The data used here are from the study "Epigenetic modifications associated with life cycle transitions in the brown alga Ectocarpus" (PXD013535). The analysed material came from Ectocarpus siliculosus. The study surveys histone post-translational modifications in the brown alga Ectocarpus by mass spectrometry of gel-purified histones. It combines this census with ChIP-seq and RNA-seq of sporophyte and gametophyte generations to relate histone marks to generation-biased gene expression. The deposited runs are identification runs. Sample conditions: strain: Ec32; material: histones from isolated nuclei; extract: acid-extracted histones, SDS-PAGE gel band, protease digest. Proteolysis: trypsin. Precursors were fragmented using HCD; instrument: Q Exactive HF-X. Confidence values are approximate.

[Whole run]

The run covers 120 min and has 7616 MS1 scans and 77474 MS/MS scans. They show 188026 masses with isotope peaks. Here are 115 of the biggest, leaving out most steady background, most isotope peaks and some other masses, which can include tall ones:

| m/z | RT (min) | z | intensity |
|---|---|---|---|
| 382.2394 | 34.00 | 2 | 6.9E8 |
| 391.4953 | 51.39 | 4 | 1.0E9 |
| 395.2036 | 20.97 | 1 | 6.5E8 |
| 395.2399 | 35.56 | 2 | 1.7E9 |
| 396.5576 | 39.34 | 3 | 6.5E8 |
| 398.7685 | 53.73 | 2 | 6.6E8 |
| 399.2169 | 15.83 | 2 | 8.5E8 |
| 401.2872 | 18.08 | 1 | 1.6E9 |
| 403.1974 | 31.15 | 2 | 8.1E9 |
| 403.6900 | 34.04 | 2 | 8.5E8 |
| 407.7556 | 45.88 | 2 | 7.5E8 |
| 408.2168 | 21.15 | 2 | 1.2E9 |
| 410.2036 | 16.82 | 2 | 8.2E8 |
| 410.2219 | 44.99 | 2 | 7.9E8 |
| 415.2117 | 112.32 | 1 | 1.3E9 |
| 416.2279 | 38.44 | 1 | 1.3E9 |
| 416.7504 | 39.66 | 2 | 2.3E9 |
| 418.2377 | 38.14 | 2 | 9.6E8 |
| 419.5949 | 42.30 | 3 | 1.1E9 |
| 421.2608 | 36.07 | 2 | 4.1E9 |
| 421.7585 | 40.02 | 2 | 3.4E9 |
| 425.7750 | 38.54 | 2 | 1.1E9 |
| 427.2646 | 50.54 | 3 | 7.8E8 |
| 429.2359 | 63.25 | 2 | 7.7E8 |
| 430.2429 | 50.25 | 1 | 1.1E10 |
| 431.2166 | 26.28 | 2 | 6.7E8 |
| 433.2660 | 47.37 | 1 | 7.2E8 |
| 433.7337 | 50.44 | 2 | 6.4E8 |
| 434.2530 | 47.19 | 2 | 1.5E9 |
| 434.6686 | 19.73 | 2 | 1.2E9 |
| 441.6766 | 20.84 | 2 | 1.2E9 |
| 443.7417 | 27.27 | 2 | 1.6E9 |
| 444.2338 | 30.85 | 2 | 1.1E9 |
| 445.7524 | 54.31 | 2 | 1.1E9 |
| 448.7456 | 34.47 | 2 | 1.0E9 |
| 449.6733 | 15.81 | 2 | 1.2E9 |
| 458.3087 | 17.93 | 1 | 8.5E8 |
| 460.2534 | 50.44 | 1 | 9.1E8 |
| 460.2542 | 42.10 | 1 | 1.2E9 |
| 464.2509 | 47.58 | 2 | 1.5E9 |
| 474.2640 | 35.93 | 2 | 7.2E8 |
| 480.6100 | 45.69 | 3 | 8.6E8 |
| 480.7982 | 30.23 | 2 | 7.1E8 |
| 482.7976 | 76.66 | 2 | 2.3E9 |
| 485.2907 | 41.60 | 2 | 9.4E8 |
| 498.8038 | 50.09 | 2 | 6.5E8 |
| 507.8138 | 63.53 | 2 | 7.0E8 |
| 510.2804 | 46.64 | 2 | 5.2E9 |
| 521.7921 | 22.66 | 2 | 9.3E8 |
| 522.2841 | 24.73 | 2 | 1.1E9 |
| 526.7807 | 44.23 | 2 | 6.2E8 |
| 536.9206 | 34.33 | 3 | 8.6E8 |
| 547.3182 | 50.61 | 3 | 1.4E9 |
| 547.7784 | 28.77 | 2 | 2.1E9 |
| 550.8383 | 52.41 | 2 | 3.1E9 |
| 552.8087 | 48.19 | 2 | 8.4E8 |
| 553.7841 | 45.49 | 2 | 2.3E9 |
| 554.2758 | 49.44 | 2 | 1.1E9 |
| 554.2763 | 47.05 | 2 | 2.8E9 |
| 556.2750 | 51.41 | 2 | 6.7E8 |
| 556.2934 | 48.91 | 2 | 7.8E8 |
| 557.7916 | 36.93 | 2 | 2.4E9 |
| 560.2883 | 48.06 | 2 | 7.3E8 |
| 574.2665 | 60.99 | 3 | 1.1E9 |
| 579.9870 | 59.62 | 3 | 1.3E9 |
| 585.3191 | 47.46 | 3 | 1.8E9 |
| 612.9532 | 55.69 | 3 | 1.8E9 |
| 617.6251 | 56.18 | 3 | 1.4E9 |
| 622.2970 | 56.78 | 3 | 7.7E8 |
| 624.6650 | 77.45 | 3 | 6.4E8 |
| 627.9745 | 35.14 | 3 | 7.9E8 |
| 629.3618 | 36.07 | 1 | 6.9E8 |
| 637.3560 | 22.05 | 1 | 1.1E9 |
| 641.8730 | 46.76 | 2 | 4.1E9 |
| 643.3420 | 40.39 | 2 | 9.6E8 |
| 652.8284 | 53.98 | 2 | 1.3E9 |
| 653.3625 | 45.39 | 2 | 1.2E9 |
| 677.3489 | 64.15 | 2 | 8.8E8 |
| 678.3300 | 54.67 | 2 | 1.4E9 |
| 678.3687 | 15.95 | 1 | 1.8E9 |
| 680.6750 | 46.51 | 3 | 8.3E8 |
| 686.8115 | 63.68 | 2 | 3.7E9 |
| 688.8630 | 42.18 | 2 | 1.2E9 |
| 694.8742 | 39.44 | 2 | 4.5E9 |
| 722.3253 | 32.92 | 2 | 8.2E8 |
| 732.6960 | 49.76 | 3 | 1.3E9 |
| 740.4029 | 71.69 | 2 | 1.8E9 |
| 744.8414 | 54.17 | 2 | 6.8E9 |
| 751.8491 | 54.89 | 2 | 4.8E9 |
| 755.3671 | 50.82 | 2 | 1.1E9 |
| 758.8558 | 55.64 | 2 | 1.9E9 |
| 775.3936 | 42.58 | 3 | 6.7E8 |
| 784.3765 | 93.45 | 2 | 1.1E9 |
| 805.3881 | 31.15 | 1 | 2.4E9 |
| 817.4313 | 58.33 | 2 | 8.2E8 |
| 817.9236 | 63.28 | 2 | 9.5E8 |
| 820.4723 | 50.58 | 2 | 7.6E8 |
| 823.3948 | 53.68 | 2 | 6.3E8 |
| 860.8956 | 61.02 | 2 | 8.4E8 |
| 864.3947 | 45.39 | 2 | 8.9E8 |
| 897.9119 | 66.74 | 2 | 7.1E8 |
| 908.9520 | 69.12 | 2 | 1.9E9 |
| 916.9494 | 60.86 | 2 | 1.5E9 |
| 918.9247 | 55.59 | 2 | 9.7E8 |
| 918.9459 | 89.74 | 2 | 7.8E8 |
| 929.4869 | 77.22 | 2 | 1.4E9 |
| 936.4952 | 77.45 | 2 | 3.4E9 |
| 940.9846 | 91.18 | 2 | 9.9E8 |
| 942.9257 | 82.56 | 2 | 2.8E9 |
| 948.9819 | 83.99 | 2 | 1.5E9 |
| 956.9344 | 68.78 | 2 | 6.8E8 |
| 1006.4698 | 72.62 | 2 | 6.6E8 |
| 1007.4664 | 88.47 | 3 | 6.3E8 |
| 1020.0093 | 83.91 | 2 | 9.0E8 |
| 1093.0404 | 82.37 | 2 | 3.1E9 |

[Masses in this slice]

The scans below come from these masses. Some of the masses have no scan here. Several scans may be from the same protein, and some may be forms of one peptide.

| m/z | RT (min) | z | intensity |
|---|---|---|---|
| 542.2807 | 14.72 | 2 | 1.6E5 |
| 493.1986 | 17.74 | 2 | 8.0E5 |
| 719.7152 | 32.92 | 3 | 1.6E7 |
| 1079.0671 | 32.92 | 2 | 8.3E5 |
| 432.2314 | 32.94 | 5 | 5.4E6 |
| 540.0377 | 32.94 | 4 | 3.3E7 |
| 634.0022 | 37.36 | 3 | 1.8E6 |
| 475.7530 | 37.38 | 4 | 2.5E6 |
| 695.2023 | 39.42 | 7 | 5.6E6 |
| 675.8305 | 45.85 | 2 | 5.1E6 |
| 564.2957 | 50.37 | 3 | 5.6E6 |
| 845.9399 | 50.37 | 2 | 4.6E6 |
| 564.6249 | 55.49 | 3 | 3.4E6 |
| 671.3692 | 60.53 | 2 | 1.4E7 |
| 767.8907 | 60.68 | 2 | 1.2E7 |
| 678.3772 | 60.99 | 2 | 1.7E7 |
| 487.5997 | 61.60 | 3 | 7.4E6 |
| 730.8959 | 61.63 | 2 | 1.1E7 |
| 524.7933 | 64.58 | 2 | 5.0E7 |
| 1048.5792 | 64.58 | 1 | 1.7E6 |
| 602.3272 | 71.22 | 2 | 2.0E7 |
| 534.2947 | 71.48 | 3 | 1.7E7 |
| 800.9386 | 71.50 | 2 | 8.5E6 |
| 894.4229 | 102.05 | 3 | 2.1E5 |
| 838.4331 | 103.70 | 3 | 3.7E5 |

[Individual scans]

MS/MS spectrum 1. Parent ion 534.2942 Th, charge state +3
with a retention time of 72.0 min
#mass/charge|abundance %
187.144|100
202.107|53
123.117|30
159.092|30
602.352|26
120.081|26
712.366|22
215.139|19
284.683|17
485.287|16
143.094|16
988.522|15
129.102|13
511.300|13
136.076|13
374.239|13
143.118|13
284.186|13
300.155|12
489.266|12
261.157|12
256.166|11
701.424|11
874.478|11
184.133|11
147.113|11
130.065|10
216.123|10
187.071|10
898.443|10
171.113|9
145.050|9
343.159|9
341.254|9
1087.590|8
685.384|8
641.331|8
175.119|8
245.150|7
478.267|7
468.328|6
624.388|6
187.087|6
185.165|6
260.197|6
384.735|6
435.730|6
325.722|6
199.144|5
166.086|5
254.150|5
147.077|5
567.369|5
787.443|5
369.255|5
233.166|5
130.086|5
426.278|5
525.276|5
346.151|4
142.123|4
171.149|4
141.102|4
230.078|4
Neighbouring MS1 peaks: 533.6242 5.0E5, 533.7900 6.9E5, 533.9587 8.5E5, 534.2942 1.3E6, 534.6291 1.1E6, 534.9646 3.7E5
Proposed peptide: TIEGIVNSYIHIGGK (confidence 99%)
Source protein: Multifunctional fusion protein (tsf, D1J791)
Annotation:
y(1)-H2O+	129.102
y(1)-NH3+	130.086
Imm-Y	136.076
y(1)+	147.113
a(2)+	187.144
b(2)+	215.139
y(3)+	261.157
internal IEG	300.155
y(4)+	374.239
y(5)+	511.300
y(6)+	624.388
y(7)+	787.443
y(8)+	874.478
y(9)+	988.522
y(10)+	1087.590

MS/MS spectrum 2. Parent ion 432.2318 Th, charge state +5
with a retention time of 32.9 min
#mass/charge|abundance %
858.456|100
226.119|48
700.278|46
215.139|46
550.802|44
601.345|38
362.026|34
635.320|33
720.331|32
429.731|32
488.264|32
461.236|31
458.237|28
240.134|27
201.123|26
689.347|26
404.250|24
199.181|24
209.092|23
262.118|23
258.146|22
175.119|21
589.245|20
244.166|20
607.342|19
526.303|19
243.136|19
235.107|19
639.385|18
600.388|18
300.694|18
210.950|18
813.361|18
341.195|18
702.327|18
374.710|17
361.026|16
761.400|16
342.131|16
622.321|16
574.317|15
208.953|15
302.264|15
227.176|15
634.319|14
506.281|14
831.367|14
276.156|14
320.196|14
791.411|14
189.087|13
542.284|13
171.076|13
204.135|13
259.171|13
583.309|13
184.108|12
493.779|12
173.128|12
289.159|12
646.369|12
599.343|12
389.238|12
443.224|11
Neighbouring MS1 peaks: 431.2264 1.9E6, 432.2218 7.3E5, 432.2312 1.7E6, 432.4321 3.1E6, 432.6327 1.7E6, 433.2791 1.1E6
Proposed peptide: IESEKEDLINKPDEIKEK (confidence 99%)
Source protein: Multifunctional fusion protein (tsf, D1J791)
Annotation:
a(2)+	215.139
b(2)+	243.136
y(2)-H2O+	258.146
y(4)++	259.171
y(2)+	276.156
internal PDE	342.131
y(3)+	404.250
y(7)++	429.731
y(8)++	493.779
y(9)-NH3++	542.284
y(9)++	550.802
internal PDEIK	583.309
y(10)++	607.342
y(5)+	646.369
y(6)+	761.400
b(7)-H2O+	813.361
b(7)+	831.367
y(7)+	858.456

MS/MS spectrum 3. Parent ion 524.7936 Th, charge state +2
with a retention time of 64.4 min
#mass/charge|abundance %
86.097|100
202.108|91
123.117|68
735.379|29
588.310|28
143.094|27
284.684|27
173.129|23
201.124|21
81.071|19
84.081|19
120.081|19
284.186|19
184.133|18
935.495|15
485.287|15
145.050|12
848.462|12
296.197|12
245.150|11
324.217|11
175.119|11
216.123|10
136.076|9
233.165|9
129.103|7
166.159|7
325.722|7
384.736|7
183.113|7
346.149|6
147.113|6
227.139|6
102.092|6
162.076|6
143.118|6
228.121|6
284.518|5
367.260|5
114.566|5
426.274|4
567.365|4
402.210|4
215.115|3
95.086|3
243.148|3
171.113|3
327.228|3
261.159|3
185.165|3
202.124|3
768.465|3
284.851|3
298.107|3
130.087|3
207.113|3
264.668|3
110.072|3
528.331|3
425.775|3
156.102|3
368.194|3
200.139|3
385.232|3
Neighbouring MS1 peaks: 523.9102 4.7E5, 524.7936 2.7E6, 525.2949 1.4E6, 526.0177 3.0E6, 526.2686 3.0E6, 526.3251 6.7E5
Proposed peptide: ISLFGENIR (confidence 99%)
Source protein: Multifunctional fusion protein (tsf, D1J791)
Annotation:
Imm-L/I	86.097
Imm-F	120.081
a(2)+	173.129
y(1)+	175.119
b(2)-H2O+	183.113
b(2)+	201.124
b(3)-H2O+	296.197
y(6)++	368.194
y(5)+	588.310
y(6)+	735.379
y(7)+	848.462
y(8)+	935.495

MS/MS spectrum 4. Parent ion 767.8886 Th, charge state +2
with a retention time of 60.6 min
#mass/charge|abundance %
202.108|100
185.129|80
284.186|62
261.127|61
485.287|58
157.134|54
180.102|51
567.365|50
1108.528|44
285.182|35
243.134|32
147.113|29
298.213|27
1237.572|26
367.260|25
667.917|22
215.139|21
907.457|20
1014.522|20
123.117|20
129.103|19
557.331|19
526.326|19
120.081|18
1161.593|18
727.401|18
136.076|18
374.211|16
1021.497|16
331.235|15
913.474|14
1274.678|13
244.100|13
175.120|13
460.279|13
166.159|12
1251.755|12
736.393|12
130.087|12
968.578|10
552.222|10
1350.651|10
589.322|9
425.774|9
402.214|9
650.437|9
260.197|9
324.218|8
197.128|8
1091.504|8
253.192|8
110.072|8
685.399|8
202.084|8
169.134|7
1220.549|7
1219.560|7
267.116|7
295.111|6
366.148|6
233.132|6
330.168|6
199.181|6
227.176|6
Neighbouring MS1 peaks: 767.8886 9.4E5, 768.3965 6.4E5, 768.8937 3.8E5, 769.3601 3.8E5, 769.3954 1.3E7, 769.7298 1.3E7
Proposed peptide: ALLESNGNFEEAIK (confidence 99%)
Source protein: Multifunctional fusion protein (tsf, D1J791)
Annotation:
Imm-F	120.081
y(1)-H2O+	129.103
y(1)-NH3+	130.087
y(1)+	147.113
a(2)+	157.134
b(2)+	185.129
y(2)+	260.197
b(3)+	298.213
internal LES	330.168
y(3)+	331.235
y(4)+	460.279
y(5)+	589.322
y(6)+	736.393
y(8)+	907.457
y(9)+	1021.497
y(10)-NH3+	1091.504
y(10)+	1108.528
y(11)-H2O+	1219.560
y(11)-NH3+	1220.549
y(11)+	1237.572
y(12)+	1350.651

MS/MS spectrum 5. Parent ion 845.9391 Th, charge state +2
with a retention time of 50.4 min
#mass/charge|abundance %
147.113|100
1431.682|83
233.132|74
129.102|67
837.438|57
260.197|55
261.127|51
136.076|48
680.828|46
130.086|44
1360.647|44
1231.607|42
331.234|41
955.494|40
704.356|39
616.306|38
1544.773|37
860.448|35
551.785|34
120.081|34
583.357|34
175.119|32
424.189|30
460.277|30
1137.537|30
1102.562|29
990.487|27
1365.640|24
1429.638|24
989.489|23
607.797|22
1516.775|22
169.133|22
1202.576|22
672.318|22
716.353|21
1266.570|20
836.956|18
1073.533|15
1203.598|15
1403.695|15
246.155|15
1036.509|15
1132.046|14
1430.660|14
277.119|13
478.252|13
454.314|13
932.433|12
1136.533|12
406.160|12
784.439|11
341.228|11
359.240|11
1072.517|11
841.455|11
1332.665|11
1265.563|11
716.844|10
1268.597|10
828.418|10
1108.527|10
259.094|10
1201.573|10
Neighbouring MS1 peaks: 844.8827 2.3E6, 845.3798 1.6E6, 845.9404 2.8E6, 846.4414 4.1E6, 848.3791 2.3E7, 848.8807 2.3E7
Against scan 4, this peptide measures about 156.10 Da heavier. Shared peaks include scan 4's y(1)+, y(2)+, y(3)+, y(4)+ and y(10)+. Moved by the same mass: scan 4's b(2)+ to 341.228 (b(3)+ here), b(3)+ to 454.314 (b(4)+ here).
Proposed peptide: RALLESNGNFEEAIK (confidence 99%)
Source protein: Multifunctional fusion protein (tsf, D1J791)
Annotation:
Imm-F	120.081
y(1)-H2O+	129.102
y(1)-NH3+	130.086
y(1)+	147.113
internal EE	259.094
y(2)+	260.197
internal FE	277.119
y(3)+	331.234
b(3)+	341.228
internal FEE	406.160
b(4)+	454.314
y(4)+	460.277
b(9)++	478.252
b(10)++	551.785
b(5)+	583.357
b(11)-NH3++	607.797
b(11)++	616.306
b(12)-NH3++	672.318
b(12)++	680.828
b(13)++	716.353
b(7)+	784.439
b(8)+	841.455
b(9)+	955.494
b(10)+	1102.562
y(10)+	1108.527
b(11)+	1231.607
b(12)+	1360.647
a(13)+	1403.695
b(13)+	1431.682
y(14)-H2O+	1516.775
b(14)+	1544.773

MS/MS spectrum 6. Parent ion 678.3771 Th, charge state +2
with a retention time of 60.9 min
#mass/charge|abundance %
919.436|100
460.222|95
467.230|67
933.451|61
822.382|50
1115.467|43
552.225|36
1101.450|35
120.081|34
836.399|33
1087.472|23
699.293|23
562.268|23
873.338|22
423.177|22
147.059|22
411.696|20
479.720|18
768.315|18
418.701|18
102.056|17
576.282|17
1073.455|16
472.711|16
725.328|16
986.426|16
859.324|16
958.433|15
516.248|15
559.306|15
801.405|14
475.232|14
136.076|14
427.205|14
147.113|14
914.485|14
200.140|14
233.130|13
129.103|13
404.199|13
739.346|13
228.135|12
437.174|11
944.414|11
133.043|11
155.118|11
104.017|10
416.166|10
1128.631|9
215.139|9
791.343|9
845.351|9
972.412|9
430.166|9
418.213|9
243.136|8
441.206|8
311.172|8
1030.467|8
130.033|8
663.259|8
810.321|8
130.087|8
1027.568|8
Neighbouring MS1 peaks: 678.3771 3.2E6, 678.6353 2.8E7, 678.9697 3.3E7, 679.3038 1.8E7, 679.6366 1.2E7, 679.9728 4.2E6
Proposed peptide: NLTLLNQPC[Propionamide]IR (confidence 35%); or anything else (confidence 65%)
Source protein: Multifunctional fusion protein (tsf, D1J791), if the peptide is right
Annotation:
a(2)+	200.140
b(2)+	228.135
b(3)-H2O+	311.172
y(4)+	559.306
y(6)+	801.405
y(7)+	914.485
y(8)+	1027.568
y(9)+	1128.631

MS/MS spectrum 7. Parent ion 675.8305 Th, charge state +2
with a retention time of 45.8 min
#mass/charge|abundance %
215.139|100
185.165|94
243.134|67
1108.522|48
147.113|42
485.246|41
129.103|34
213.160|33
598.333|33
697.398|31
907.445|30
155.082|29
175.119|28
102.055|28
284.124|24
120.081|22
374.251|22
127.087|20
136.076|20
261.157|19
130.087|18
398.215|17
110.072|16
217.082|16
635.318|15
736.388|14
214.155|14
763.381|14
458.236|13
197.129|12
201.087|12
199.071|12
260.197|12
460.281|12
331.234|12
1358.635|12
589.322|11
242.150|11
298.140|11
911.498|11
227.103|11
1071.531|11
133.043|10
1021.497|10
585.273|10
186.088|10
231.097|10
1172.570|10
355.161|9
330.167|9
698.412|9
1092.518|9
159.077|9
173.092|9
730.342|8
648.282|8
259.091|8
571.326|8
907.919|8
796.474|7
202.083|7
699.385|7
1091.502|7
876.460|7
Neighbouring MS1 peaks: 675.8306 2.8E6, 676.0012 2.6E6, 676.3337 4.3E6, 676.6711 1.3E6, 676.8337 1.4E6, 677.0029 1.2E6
Compared with scan 4, the neutral mass is about 184.12 Da lighter. Recurring here: that scan's y(2)+, y(3)+, y(4)+, y(5)+, y(6)+, y(8)+, y(9)+ and y(10)+.
Proposed peptide: LESNGNFEEAIK (confidence 99%)
Source protein: Multifunctional fusion protein (tsf, D1J791)
Annotation:
Imm-E	102.055
Imm-F	120.081
y(1)-H2O+	129.103
y(1)-NH3+	130.087
y(1)+	147.113
a(2)+	215.139
b(2)+	243.134
y(2)+	260.197
b(3)+	330.167
y(3)+	331.234
y(4)+	460.281
y(5)+	589.322
y(6)+	736.388
y(8)+	907.445
y(9)+	1021.497
y(10)-NH3+	1091.502
y(10)+	1108.522

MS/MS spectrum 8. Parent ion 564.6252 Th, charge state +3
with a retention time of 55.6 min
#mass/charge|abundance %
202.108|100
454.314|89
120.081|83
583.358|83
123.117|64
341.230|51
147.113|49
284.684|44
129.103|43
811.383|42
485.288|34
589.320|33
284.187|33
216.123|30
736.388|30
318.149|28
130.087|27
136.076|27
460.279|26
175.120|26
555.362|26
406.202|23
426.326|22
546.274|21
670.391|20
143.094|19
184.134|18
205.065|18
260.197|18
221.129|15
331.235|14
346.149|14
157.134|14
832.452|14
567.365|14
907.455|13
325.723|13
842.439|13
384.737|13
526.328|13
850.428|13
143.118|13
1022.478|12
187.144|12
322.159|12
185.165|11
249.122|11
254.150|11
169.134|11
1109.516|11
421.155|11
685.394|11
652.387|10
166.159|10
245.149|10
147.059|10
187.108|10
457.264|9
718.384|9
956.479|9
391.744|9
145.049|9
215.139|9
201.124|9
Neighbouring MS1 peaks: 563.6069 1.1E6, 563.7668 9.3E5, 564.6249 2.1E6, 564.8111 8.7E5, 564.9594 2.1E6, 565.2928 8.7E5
Relative to scan 5, the neutral mass is about 0.99 Da heavier. The peaks in common include scan 5's b(3)+, b(4)+, b(5)+, y(1)+, y(2)+, y(3)+ and y(4)+. Moved by the same mass: that scan's b(8)+ to 842.439, b(9)+ to 956.479, y(10)+ to 1109.516.
Proposed peptide: RALLESN[Deamidated]GNFEEAIK (confidence 99%)
Source protein: Multifunctional fusion protein (tsf, D1J791)
Annotation:
Imm-F	120.081
y(1)-H2O+	129.103
y(1)-NH3+	130.087
y(1)+	147.113
y(2)+	260.197
y(3)+	331.235
b(3)+	341.230
b(4)+	454.314
y(4)+	460.279
a(5)+	555.362
b(5)+	583.358
y(5)+	589.320
b(6)+	670.391
y(6)-H2O+	718.384
y(6)+	736.388
b(8)+	842.439
y(7)+	850.428
y(8)+	907.455
b(9)+	956.479
y(9)+	1022.478
y(10)+	1109.516

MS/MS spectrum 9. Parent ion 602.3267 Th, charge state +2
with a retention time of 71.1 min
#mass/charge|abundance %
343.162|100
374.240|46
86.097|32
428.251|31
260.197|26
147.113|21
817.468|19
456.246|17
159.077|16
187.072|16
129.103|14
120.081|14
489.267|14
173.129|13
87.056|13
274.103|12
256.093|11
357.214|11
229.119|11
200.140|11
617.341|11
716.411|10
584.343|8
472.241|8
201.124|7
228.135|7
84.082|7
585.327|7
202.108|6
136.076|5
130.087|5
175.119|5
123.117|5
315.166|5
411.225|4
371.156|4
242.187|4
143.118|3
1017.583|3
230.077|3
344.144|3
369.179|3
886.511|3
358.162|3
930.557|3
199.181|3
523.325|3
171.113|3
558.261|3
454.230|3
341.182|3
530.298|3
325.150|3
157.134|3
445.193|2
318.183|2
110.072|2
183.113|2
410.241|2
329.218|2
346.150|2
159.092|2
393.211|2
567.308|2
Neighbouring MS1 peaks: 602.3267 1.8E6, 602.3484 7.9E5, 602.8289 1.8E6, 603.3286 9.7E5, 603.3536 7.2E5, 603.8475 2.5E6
Proposed peptide: DASITVDELIK (confidence 99%)
Source protein: Multifunctional fusion protein (tsf, D1J791)
Annotation:
Imm-K-NH3	84.082
Imm-L/I	86.097
y(1)-H2O+	129.103
y(1)-NH3+	130.087
y(1)+	147.113
a(2)+	159.077
b(2)+	187.072
y(2)-H2O+	242.187
b(3)-H2O+	256.093
y(2)+	260.197
b(3)+	274.103
internal VDE	344.144
internal DEL	358.162
b(4)-H2O+	369.179
internal TVDE	445.193
y(7)+	817.468
y(8)+	930.557
y(9)+	1017.583

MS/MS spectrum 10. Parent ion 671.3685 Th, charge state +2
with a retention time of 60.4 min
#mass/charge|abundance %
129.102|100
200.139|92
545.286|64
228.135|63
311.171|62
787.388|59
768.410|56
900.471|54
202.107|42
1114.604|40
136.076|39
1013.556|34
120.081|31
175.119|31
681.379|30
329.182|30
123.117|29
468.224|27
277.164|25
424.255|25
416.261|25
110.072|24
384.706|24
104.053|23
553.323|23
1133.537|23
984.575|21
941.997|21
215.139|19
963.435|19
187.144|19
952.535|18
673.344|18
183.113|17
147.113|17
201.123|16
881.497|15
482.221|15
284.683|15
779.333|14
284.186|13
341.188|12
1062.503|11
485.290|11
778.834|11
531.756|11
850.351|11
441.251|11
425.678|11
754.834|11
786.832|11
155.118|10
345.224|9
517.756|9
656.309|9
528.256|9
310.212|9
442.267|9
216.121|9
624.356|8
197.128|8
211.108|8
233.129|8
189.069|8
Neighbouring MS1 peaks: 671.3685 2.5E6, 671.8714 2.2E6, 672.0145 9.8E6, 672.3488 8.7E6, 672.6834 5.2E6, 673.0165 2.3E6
Proposed peptide: NLTLLNQPC[Carbamidomethyl]IR (confidence 99%)
Source protein: Multifunctional fusion protein (tsf, D1J791)
Annotation:
y(1)+	175.119
a(2)+	200.139
b(2)-NH3+	211.108
b(2)+	228.135
b(3)-H2O+	311.171
b(3)+	329.182
b(4)-H2O+	424.255
b(4)+	442.267
y(4)-NH3+	528.256
y(4)+	545.286
y(5)+	673.344
y(6)+	787.388
y(7)+	900.471
y(8)+	1013.556
y(9)+	1114.604

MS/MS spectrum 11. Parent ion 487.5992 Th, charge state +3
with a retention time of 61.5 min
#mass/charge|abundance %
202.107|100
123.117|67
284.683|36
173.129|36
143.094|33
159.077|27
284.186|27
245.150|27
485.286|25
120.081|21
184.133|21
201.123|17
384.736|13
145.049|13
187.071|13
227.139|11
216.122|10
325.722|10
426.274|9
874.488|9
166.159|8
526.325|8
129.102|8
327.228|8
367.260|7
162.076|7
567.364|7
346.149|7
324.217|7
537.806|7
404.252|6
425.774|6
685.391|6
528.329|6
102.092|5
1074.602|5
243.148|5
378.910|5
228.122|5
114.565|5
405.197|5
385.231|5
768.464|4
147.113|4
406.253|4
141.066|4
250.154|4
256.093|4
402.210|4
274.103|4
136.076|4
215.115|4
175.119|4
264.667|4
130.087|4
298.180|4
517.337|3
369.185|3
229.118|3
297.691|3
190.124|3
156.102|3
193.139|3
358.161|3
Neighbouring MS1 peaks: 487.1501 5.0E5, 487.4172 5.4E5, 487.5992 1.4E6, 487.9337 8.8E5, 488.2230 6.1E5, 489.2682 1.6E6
Relative to scan 9, this peptide measures about 257.14 Da heavier. The peaks in common include that scan's b(2)+, b(3)+ and y(1)+. Shifted by that mass: scan 9's y(2)+ to 517.337 (y(4)+ here), y(7)+ to 1074.602 (y(9)+ here).
Proposed peptide: DASITVDELIKEK (confidence 90%)
Source protein: Multifunctional fusion protein (tsf, D1J791)
Annotation:
y(1)-H2O+	129.102
y(1)-NH3+	130.087
y(1)+	147.113
a(2)+	159.077
b(2)+	187.071
b(3)-H2O+	256.093
b(3)+	274.103
y(3)+	404.252
y(4)+	517.337
y(9)++	537.806
y(7)+	874.488
y(9)+	1074.602

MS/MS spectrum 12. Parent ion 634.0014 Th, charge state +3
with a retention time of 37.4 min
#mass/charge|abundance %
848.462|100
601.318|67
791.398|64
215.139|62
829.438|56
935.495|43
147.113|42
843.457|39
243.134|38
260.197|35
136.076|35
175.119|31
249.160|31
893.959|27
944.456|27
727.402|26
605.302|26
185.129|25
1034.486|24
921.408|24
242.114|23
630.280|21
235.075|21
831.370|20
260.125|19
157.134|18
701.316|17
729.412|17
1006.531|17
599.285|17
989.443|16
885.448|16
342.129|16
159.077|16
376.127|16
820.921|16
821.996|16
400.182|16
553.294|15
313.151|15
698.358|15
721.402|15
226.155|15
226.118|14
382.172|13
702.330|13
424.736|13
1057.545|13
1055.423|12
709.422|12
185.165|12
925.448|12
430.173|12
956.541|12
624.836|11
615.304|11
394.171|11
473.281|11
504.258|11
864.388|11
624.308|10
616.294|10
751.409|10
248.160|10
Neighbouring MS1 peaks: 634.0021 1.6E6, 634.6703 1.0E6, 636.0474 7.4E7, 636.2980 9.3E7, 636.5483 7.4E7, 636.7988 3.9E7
Relative to scan 2, this peptide measures about 257.14 Da lighter. Shared peaks include that scan's b(2)+ and b(7)+. Moved by the same mass: that scan's y(3)+ to 147.113 (y(1)+ here), y(7)+ to 601.318 (y(5)+ here).
Proposed peptide: IESEKEDLINKPDEIK (confidence 99%)
Source protein: Multifunctional fusion protein (tsf, D1J791)
Annotation:
y(1)+	147.113
a(2)+	215.139
b(2)+	243.134
y(2)+	260.197
internal PDE	342.129
y(14)+++	553.294
y(5)+	601.318
y(12)++	721.402
y(6)+	729.412
y(14)-NH3++	820.921
y(14)++	829.438
b(7)+	831.370
y(7)+	843.457
y(15)-NH3++	885.448
y(15)++	893.959
b(8)+	944.456
y(8)+	956.541
b(9)+	1057.545
Probably mixed in: TGTASPATQLYR, 2+, precursor 633.33. Ions: b(2)+ 159.077, y(1)+ 175.119, b(3)+ 260.125, y(6)+ 751.409, y(7)+ 848.462, y(8)+ 935.495, y(9)+ 1006.531

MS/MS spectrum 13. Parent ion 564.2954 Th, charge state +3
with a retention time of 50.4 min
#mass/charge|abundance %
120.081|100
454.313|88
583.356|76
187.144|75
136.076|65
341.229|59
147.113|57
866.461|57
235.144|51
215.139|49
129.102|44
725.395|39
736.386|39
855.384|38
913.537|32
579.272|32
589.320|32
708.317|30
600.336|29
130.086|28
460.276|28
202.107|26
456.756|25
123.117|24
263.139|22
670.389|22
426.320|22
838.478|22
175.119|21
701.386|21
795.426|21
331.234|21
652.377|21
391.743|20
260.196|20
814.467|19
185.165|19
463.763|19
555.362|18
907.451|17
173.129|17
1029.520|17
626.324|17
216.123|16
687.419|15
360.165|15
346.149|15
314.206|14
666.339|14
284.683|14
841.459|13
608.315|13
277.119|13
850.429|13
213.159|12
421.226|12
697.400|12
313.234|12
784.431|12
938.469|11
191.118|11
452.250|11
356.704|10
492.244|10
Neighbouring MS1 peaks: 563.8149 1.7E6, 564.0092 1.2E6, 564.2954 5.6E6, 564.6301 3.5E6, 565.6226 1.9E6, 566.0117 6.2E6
Same neutral mass as scan 5, at another charge and at about the same time. Shared peaks include scan 5's b(4)+, b(5)+, b(7)+, b(8)+, y(1)+, y(2)+, y(3)+ and y(4)+.
Proposed peptide: RALLESNGNFEEAIK (confidence 99%)
Source protein: Multifunctional fusion protein (tsf, D1J791)
Annotation:
Imm-F	120.081
y(1)-H2O+	129.102
y(1)-NH3+	130.086
y(1)+	147.113
y(2)+	260.196
a(3)+	313.234
y(3)-NH3+	314.206
y(3)+	331.234
b(3)+	341.229
b(8)++	421.226
a(4)+	426.320
b(4)+	454.313
y(4)+	460.276
a(5)+	555.362
b(5)+	583.356
y(5)+	589.320
b(6)-H2O+	652.377
b(6)+	670.389
y(6)+	736.386
b(7)+	784.431
b(8)+	841.459
y(7)+	850.429
y(8)+	907.451
b(9)-NH3+	938.469
Probably mixed in: TIVLTPEQVK, 2+, precursor 564.34. Ions: b(2)+ 215.139, y(5)+ 600.336, y(6)+ 701.386, y(7)+ 814.467, y(8)+ 913.537

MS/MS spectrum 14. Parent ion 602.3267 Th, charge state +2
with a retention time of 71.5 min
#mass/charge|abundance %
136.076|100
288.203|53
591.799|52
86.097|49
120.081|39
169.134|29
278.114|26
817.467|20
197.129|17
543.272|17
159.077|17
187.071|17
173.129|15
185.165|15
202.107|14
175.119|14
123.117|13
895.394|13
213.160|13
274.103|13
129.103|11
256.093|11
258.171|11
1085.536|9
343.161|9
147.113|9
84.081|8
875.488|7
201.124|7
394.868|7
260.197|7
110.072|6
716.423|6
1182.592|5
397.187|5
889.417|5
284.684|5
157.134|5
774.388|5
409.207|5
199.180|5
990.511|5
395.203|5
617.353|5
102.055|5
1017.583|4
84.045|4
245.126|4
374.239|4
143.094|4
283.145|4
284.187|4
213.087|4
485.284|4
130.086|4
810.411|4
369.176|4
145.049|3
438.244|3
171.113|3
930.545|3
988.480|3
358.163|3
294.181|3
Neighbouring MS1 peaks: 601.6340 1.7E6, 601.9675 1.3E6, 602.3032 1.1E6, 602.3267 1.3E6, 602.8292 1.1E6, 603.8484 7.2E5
The same precursor as scan 9 and at about the same time. The peaks in common include that scan's b(2)+, b(3)+, y(1)+, y(2)+, y(7)+, y(8)+ and y(9)+.
Proposed peptide: DASITVDELIK (confidence 99%)
Source protein: Multifunctional fusion protein (tsf, D1J791)
Annotation:
Imm-E-H2O	84.045
Imm-K-NH3	84.081
Imm-L/I	86.097
Imm-E	102.055
y(1)-H2O+	129.103
y(1)-NH3+	130.086
y(1)+	147.113
a(2)+	159.077
b(2)+	187.071
b(3)-H2O+	256.093
y(2)+	260.197
b(3)+	274.103
internal DEL	358.163
b(4)-H2O+	369.176
y(5)+	617.353
y(6)+	716.423
y(7)+	817.467
y(8)+	930.545
y(9)+	1017.583
Probably mixed in: GGYFPVPPVDSFHDIR, 3+, precursor 601.63. Ions: y(1)+ 175.119, b(3)+ 278.114, y(2)+ 288.203, y(6)+ 774.388, y(7)+ 889.417, y(8)+ 988.480, y(9)+ 1085.536, y(10)+ 1182.592

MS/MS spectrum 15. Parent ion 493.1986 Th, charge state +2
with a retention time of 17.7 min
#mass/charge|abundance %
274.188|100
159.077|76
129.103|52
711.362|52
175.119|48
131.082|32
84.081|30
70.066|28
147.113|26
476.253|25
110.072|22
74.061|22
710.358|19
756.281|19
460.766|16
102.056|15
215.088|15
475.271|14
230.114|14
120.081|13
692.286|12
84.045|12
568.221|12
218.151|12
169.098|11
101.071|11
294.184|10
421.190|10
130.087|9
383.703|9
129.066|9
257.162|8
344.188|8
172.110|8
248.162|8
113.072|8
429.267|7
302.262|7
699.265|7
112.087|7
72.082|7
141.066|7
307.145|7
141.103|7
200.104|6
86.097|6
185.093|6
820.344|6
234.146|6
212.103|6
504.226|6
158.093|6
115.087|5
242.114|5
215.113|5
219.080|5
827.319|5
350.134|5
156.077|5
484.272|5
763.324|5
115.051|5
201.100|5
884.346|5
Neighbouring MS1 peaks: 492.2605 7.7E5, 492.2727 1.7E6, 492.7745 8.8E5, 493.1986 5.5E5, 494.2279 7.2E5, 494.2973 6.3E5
Proposed peptide: TGAGMM[Oxidation]NC[Carbamidomethyl]K (confidence 95%)
Source protein: Multifunctional fusion protein (tsf, D1J791)
Annotation:
a(1)+	74.061
Imm-K-NH3	84.081
y(1)-H2O+	129.103
y(1)-NH3+	130.087
a(2)+	131.082
b(2)-H2O+	141.066
y(1)+	147.113
b(2)+	159.077
b(3)-H2O+	212.103
b(3)+	230.114
y(2)+	307.145
y(5)++	350.134
y(3)+	421.190
y(4)-CH4SO+	504.226
y(4)+	568.221
y(6)-CH4SO+	692.286
y(5)+	699.265
y(6)+	756.281
y(7)-CH4SO+	763.324
y(8)-CH4SO+	820.344
y(7)+	827.319
y(8)+	884.346

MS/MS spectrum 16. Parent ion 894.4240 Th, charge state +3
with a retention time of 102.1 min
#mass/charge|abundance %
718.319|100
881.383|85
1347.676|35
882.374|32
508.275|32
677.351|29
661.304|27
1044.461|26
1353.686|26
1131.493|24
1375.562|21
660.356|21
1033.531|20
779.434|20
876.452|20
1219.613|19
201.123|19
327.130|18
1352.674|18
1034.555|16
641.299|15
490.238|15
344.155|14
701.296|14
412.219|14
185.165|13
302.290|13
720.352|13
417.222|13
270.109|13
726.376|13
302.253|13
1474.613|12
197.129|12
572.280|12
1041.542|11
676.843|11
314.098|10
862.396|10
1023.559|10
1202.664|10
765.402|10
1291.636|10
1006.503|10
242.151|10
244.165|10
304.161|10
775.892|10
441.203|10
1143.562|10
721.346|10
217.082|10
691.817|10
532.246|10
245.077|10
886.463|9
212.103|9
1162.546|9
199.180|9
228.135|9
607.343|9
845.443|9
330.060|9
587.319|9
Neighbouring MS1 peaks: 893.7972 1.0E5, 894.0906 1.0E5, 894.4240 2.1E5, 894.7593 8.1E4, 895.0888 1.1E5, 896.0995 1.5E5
Proposed peptide: SAGGALSSLLTTFVDESYYGGNSNNR picked at isotope +1 (confidence 90%)
Source protein: Hypothetical leucine rich repeat protein (Esi_0038_0065, D8LLY3)
Annotation:
internal GAL	242.151
b(5)+	344.155
y(8)++	441.203
y(4)+	490.238
y(6)+	661.304
y(7)-NH3+	701.296
y(7)+	718.319
b(9)-H2O+	726.376
y(8)+	881.383
b(12)-H2O+	1041.542
y(9)+	1044.461
y(10)+	1131.493
y(12)+	1375.562
y(13)+	1474.613

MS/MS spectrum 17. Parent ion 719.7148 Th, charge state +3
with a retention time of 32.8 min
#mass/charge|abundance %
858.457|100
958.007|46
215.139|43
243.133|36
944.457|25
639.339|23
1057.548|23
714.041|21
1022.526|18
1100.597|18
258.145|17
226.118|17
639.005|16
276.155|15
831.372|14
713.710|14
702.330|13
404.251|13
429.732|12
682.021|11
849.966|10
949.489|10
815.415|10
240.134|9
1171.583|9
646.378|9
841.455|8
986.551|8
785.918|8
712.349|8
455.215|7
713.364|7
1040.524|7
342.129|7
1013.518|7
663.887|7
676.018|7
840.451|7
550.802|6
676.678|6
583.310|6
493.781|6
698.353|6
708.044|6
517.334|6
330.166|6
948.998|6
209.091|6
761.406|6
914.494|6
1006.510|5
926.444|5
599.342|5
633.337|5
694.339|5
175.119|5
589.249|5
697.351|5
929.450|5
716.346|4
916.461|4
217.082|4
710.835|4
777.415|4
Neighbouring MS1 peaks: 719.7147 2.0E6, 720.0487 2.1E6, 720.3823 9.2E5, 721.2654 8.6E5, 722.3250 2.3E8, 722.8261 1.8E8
Same neutral mass as scan 2, at another charge and at about the same time. The peaks in common include scan 2's y(2)+, y(3)+, y(5)+, y(6)+, y(7)+, y(7)++, y(8)++ and y(9)++.
Proposed peptide: IESEKEDLINKPDEIKEK (confidence 99%)
Source protein: Multifunctional fusion protein (tsf, D1J791)
Annotation:
a(2)+	215.139
internal ES	217.082
b(2)+	243.133
y(2)-H2O+	258.145
y(2)+	276.155
b(3)+	330.166
internal PDE	342.129
y(3)+	404.251
y(7)++	429.732
internal PDEI	455.215
y(8)++	493.781
y(4)+	517.334
y(9)++	550.802
internal PDEIK	583.310
y(16)+++	639.005
y(16)+++ isotope	639.339
y(5)+	646.378
y(11)++	663.887
y(17)+++	682.021
internal PDEIKE	712.349
parent-H2O+++	713.710
parent-NH3+++	714.041
b(6)+	716.346
y(6)+	761.406
y(13)-NH3++	777.415
y(13)++	785.918
b(7)+	831.372
y(7)-H2O+	840.451
y(14)-NH3++	841.455
y(14)++	849.966
y(7)+	858.457
y(15)++	914.494
a(8)+	916.461
b(8)-H2O+	926.444
b(8)+	944.457
y(16)-H2O++	948.998
y(16)-NH3++	949.489
y(16)++	958.007
y(8)+	986.551
y(17)-H2O++	1013.518
y(17)++	1022.526
b(9)-NH3+	1040.524
b(9)+	1057.548
y(9)+	1100.597
b(10)+	1171.583

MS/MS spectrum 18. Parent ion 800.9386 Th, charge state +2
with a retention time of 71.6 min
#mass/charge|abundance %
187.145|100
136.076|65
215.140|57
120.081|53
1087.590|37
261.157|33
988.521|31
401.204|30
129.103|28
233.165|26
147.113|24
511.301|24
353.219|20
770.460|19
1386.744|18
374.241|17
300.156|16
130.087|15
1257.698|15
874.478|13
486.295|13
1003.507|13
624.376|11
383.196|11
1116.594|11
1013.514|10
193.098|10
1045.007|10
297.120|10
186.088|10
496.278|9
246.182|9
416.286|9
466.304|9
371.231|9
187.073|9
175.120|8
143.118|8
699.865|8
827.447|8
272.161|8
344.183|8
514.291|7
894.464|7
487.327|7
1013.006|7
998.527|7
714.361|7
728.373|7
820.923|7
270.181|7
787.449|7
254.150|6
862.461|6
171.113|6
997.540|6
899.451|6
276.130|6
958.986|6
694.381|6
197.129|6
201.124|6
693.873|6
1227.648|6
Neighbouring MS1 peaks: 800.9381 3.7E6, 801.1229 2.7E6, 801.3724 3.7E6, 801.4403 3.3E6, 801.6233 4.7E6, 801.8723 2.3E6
Same neutral mass as scan 1, in a different charge state and at about the same time. The peaks in common include that scan's y(3)+, y(4)+, y(5)+, y(6)+, y(7)+, y(8)+, y(9)+ and y(10)+.
Proposed peptide: TIEGIVNSYIHIGGK (confidence 99%)
Source protein: Multifunctional fusion protein (tsf, D1J791)
Annotation:
y(1)-H2O+	129.103
y(1)-NH3+	130.087
Imm-Y	136.076
internal GI-CO	143.118
y(1)+	147.113
internal GI	171.113
internal EG	187.073
a(2)+	187.145
b(2)-H2O+	197.129
b(2)+	215.140
y(3)+	261.157
internal GIV	270.181
internal IEG	300.156
b(3)+	344.183
y(4)+	374.241
b(4)-H2O+	383.196
b(4)+	401.204
a(5)+	486.295
b(5)-H2O+	496.278
y(5)+	511.301
b(5)+	514.291
y(6)+	624.376
y(13)++	693.873
y(13)++ isotope	694.381
y(7)+	787.449
y(8)+	874.478
y(9)+	988.521
y(10)+	1087.590
b(11)+	1227.648
y(12)+	1257.698
y(13)+	1386.744

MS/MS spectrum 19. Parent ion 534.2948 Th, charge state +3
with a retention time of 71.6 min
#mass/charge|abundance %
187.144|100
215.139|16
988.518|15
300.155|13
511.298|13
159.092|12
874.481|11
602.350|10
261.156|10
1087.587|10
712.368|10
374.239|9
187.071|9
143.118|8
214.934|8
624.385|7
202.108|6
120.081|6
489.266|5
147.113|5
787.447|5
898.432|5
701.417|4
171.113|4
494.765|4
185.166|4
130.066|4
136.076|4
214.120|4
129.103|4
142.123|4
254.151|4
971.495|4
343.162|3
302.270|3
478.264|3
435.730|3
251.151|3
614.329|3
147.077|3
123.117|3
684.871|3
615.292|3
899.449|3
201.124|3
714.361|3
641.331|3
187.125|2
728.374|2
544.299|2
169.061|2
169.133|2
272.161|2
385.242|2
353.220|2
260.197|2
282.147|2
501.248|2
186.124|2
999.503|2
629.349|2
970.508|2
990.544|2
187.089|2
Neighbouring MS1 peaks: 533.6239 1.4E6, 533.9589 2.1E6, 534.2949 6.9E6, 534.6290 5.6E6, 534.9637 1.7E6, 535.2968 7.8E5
The same neutral mass as scan 18, in a different charge state and at about the same time. Shared peaks include scan 18's y(3)+, y(4)+, y(5)+, y(6)+, y(7)+, y(8)+, y(9)+ and y(10)+.
Proposed peptide: TIEGIVNSYIHIGGK (confidence 99%)
Source protein: Multifunctional fusion protein (tsf, D1J791)
Annotation:
y(1)-H2O+	129.103
Imm-Y	136.076
internal GI-CO	143.118
y(1)+	147.113
internal EG-H2O	169.061
internal GI	171.113
y(2)-H2O+	186.124
internal EG	187.071
a(2)+	187.144
internal VN	214.120
b(2)+	215.139
internal IH	251.151
y(3)+	261.156
internal IEG-H2O	282.147
internal IEG	300.155
y(4)+	374.239
y(9)++	494.765
internal SYIH	501.248
y(5)+	511.298
y(10)++	544.299
b(11)++	614.329
y(6)+	624.385
y(12)++	629.349
y(13)-H2O++	684.871
y(7)+	787.447
y(8)+	874.481
y(9)-H2O+	970.508
y(9)-NH3+	971.495
y(9)+	988.518
y(10)+	1087.587

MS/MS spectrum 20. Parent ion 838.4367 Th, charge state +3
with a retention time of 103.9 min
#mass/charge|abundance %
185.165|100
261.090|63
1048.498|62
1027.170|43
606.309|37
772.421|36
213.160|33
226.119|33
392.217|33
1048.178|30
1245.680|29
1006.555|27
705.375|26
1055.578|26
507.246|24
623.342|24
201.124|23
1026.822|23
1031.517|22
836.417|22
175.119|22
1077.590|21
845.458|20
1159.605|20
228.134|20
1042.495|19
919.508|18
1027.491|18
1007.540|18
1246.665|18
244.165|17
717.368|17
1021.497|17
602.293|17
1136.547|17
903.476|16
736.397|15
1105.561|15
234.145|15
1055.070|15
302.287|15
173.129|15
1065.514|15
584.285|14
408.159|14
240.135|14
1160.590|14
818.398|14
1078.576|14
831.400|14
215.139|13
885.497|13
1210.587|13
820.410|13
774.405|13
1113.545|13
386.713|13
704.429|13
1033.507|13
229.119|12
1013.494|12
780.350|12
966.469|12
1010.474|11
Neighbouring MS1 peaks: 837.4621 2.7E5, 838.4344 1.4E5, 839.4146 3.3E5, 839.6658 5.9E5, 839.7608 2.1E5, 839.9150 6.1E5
Proposed peptide: no peptide assigned

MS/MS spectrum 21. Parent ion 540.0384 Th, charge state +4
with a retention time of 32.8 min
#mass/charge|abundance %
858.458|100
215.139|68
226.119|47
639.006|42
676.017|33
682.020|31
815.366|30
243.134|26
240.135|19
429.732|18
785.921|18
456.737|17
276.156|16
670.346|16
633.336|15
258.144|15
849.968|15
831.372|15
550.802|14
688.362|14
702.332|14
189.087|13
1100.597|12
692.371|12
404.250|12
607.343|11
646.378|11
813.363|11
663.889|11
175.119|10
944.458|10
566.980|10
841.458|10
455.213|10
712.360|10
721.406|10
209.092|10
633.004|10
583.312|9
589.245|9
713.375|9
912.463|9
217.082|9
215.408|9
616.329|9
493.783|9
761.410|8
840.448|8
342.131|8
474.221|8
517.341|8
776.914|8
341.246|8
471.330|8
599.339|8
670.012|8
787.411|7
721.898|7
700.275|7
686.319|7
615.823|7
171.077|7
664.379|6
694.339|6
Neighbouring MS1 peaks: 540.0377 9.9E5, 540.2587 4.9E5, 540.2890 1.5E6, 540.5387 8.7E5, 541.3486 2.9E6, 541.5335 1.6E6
The same neutral mass as scan 2, in a different charge state and at about the same time. Shared peaks include scan 2's y(3)+, y(5)+, y(6)+, y(7)+, y(7)++, y(8)++, y(9)++ and y(10)++.
Proposed peptide: IESEKEDLINKPDEIKEK (confidence 99%)
Source protein: Multifunctional fusion protein (tsf, D1J791)
Annotation:
internal ES-CO	189.087
a(2)+	215.139
internal ES	217.082
b(2)+	243.134
y(2)-H2O+	258.144
y(2)+	276.156
internal PDE	342.131
y(3)+	404.250
y(7)++	429.732
internal PDEI	455.213
internal ESEK	474.221
y(8)++	493.783
y(9)++	550.802
y(14)+++	566.980
internal PDEIK	583.312
y(10)++	607.343
y(16)+++	639.006
y(5)+	646.378
y(11)++	663.889
y(17)+++	682.020
y(12)++	721.406
y(6)+	761.410
y(13)-H2O++	776.914
y(13)++	785.921
b(7)-H2O+	813.363
b(7)+	831.372
y(7)-H2O+	840.448
y(14)-NH3++	841.458
y(14)++	849.968
y(7)+	858.458
b(8)+	944.458
y(9)+	1100.597

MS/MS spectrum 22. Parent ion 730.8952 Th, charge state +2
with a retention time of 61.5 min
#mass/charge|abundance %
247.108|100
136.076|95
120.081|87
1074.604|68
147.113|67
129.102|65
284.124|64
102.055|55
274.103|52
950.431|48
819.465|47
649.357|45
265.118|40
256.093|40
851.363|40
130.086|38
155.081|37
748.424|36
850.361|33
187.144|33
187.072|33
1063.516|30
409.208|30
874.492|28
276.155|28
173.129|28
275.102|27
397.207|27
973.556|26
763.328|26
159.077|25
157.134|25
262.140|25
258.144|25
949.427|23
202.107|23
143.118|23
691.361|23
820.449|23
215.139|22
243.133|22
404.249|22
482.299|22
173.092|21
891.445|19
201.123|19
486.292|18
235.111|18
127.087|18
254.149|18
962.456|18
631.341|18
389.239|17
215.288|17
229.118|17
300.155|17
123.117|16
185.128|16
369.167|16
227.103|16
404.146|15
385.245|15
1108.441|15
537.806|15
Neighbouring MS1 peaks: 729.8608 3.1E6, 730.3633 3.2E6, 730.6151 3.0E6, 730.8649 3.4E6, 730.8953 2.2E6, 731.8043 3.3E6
Same neutral mass as scan 11, at another charge and at about the same time. Shared peaks include scan 11's b(2)+, b(3)+, y(1)+, y(3)+, y(7)+, y(9)+ and y(9)++.
Proposed peptide: DASITVDELIKEK (confidence 99%)
Source protein: Multifunctional fusion protein (tsf, D1J791)
Annotation:
Imm-E	102.055
y(1)-H2O+	129.102
y(1)-NH3+	130.086
y(1)+	147.113
a(2)+	159.077
b(2)+	187.072
b(3)-H2O+	256.093
y(2)-H2O+	258.144
b(3)+	274.103
y(2)+	276.155
y(3)+	404.249
y(9)++	537.806
y(7)+	874.492
y(8)+	973.556
y(9)+	1074.604
Probably mixed in: GPELLVSPTDDMGK, 2+, precursor 729.86. Ions: b(2)+ 155.081, b(3)+ 284.124, b(4)+ 397.207, y(7)+ 763.328, y(8)+ 850.361, y(9)+ 949.427

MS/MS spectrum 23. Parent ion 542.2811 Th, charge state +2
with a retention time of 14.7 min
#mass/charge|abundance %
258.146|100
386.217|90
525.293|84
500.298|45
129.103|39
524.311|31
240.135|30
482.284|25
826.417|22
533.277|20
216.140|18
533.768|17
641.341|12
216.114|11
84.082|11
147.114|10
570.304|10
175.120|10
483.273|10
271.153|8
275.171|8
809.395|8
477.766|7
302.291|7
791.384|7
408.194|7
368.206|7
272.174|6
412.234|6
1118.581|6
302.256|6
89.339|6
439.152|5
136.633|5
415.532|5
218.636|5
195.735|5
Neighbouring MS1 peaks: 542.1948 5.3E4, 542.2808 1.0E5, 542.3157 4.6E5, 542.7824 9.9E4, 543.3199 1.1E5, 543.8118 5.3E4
Proposed peptide: EKGQASAHQK (confidence 99%)
Source protein: Multifunctional fusion protein (tsf, D1J791)
Annotation:
Imm-K-NH3	84.082
y(1)-H2O+	129.103
y(1)+	147.114
b(2)-H2O+	240.135
b(2)+	258.146
y(2)+	275.171
y(3)+	412.234
y(9)++	477.766
y(4)+	483.273
parent-H2O++	533.277
parent-NH3++	533.768
y(5)+	570.304
y(6)+	641.341
b(8)-H2O+	791.384
b(8)+	809.395
y(8)+	826.417

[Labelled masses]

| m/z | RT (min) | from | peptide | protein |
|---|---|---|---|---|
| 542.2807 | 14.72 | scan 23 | EKGQASAHQK | tsf |
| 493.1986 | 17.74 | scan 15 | TGAGMM[Oxidation]NC[Carbamidomethyl]K | tsf |
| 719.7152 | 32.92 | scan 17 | IESEKEDLINKPDEIKEK | tsf |
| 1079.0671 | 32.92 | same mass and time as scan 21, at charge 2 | IESEKEDLINKPDEIKEK | tsf |
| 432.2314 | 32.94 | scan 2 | IESEKEDLINKPDEIKEK | tsf |
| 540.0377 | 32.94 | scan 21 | IESEKEDLINKPDEIKEK | tsf |
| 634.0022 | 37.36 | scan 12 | IESEKEDLINKPDEIK | tsf |
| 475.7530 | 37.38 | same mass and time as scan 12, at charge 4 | IESEKEDLINKPDEIK | tsf |
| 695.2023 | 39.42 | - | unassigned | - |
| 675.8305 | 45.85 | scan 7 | LESNGNFEEAIK | tsf |
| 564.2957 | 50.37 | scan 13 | RALLESNGNFEEAIK | tsf |
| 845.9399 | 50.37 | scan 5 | RALLESNGNFEEAIK | tsf |
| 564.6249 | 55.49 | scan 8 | RALLESN[Deamidated]GNFEEAIK | tsf |
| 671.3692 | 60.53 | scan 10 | NLTLLNQPC[Carbamidomethyl]IR | tsf |
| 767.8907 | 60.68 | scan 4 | ALLESNGNFEEAIK | tsf |
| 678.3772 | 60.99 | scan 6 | NLTLLNQPC[Propionamide]IR (only a guess) | tsf, if the peptide is right |
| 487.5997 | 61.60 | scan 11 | DASITVDELIKEK | tsf |
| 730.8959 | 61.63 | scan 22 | DASITVDELIKEK | tsf |
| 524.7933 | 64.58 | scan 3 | ISLFGENIR | tsf |
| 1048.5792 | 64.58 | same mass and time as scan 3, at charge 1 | ISLFGENIR | tsf |
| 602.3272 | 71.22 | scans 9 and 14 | DASITVDELIK | tsf |
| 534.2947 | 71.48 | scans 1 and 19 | TIEGIVNSYIHIGGK | tsf |
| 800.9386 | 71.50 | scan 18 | TIEGIVNSYIHIGGK | tsf |
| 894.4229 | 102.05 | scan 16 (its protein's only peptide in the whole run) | SAGGALSSLLTTFVDESYYGGNSNNR picked at isotope +1 | Hypothetical leucine rich repeat protein (D8LLY3) (rests on one peptide) |
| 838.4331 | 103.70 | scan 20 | unassigned | - |

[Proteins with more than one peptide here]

- Scans 1, 2, 3, 4, 5, 7, 8, 9, 10, 11, 12, 13, 14, 15, 17, 18, 19, 21, 22 and 23: 12 peptides of Multifunctional fusion protein (tsf, D1J791). These scans cover residues 16-39, 43-52, 57-71, 127-144 and 156-188 of its 199 residues. Scan 6 may belong here too.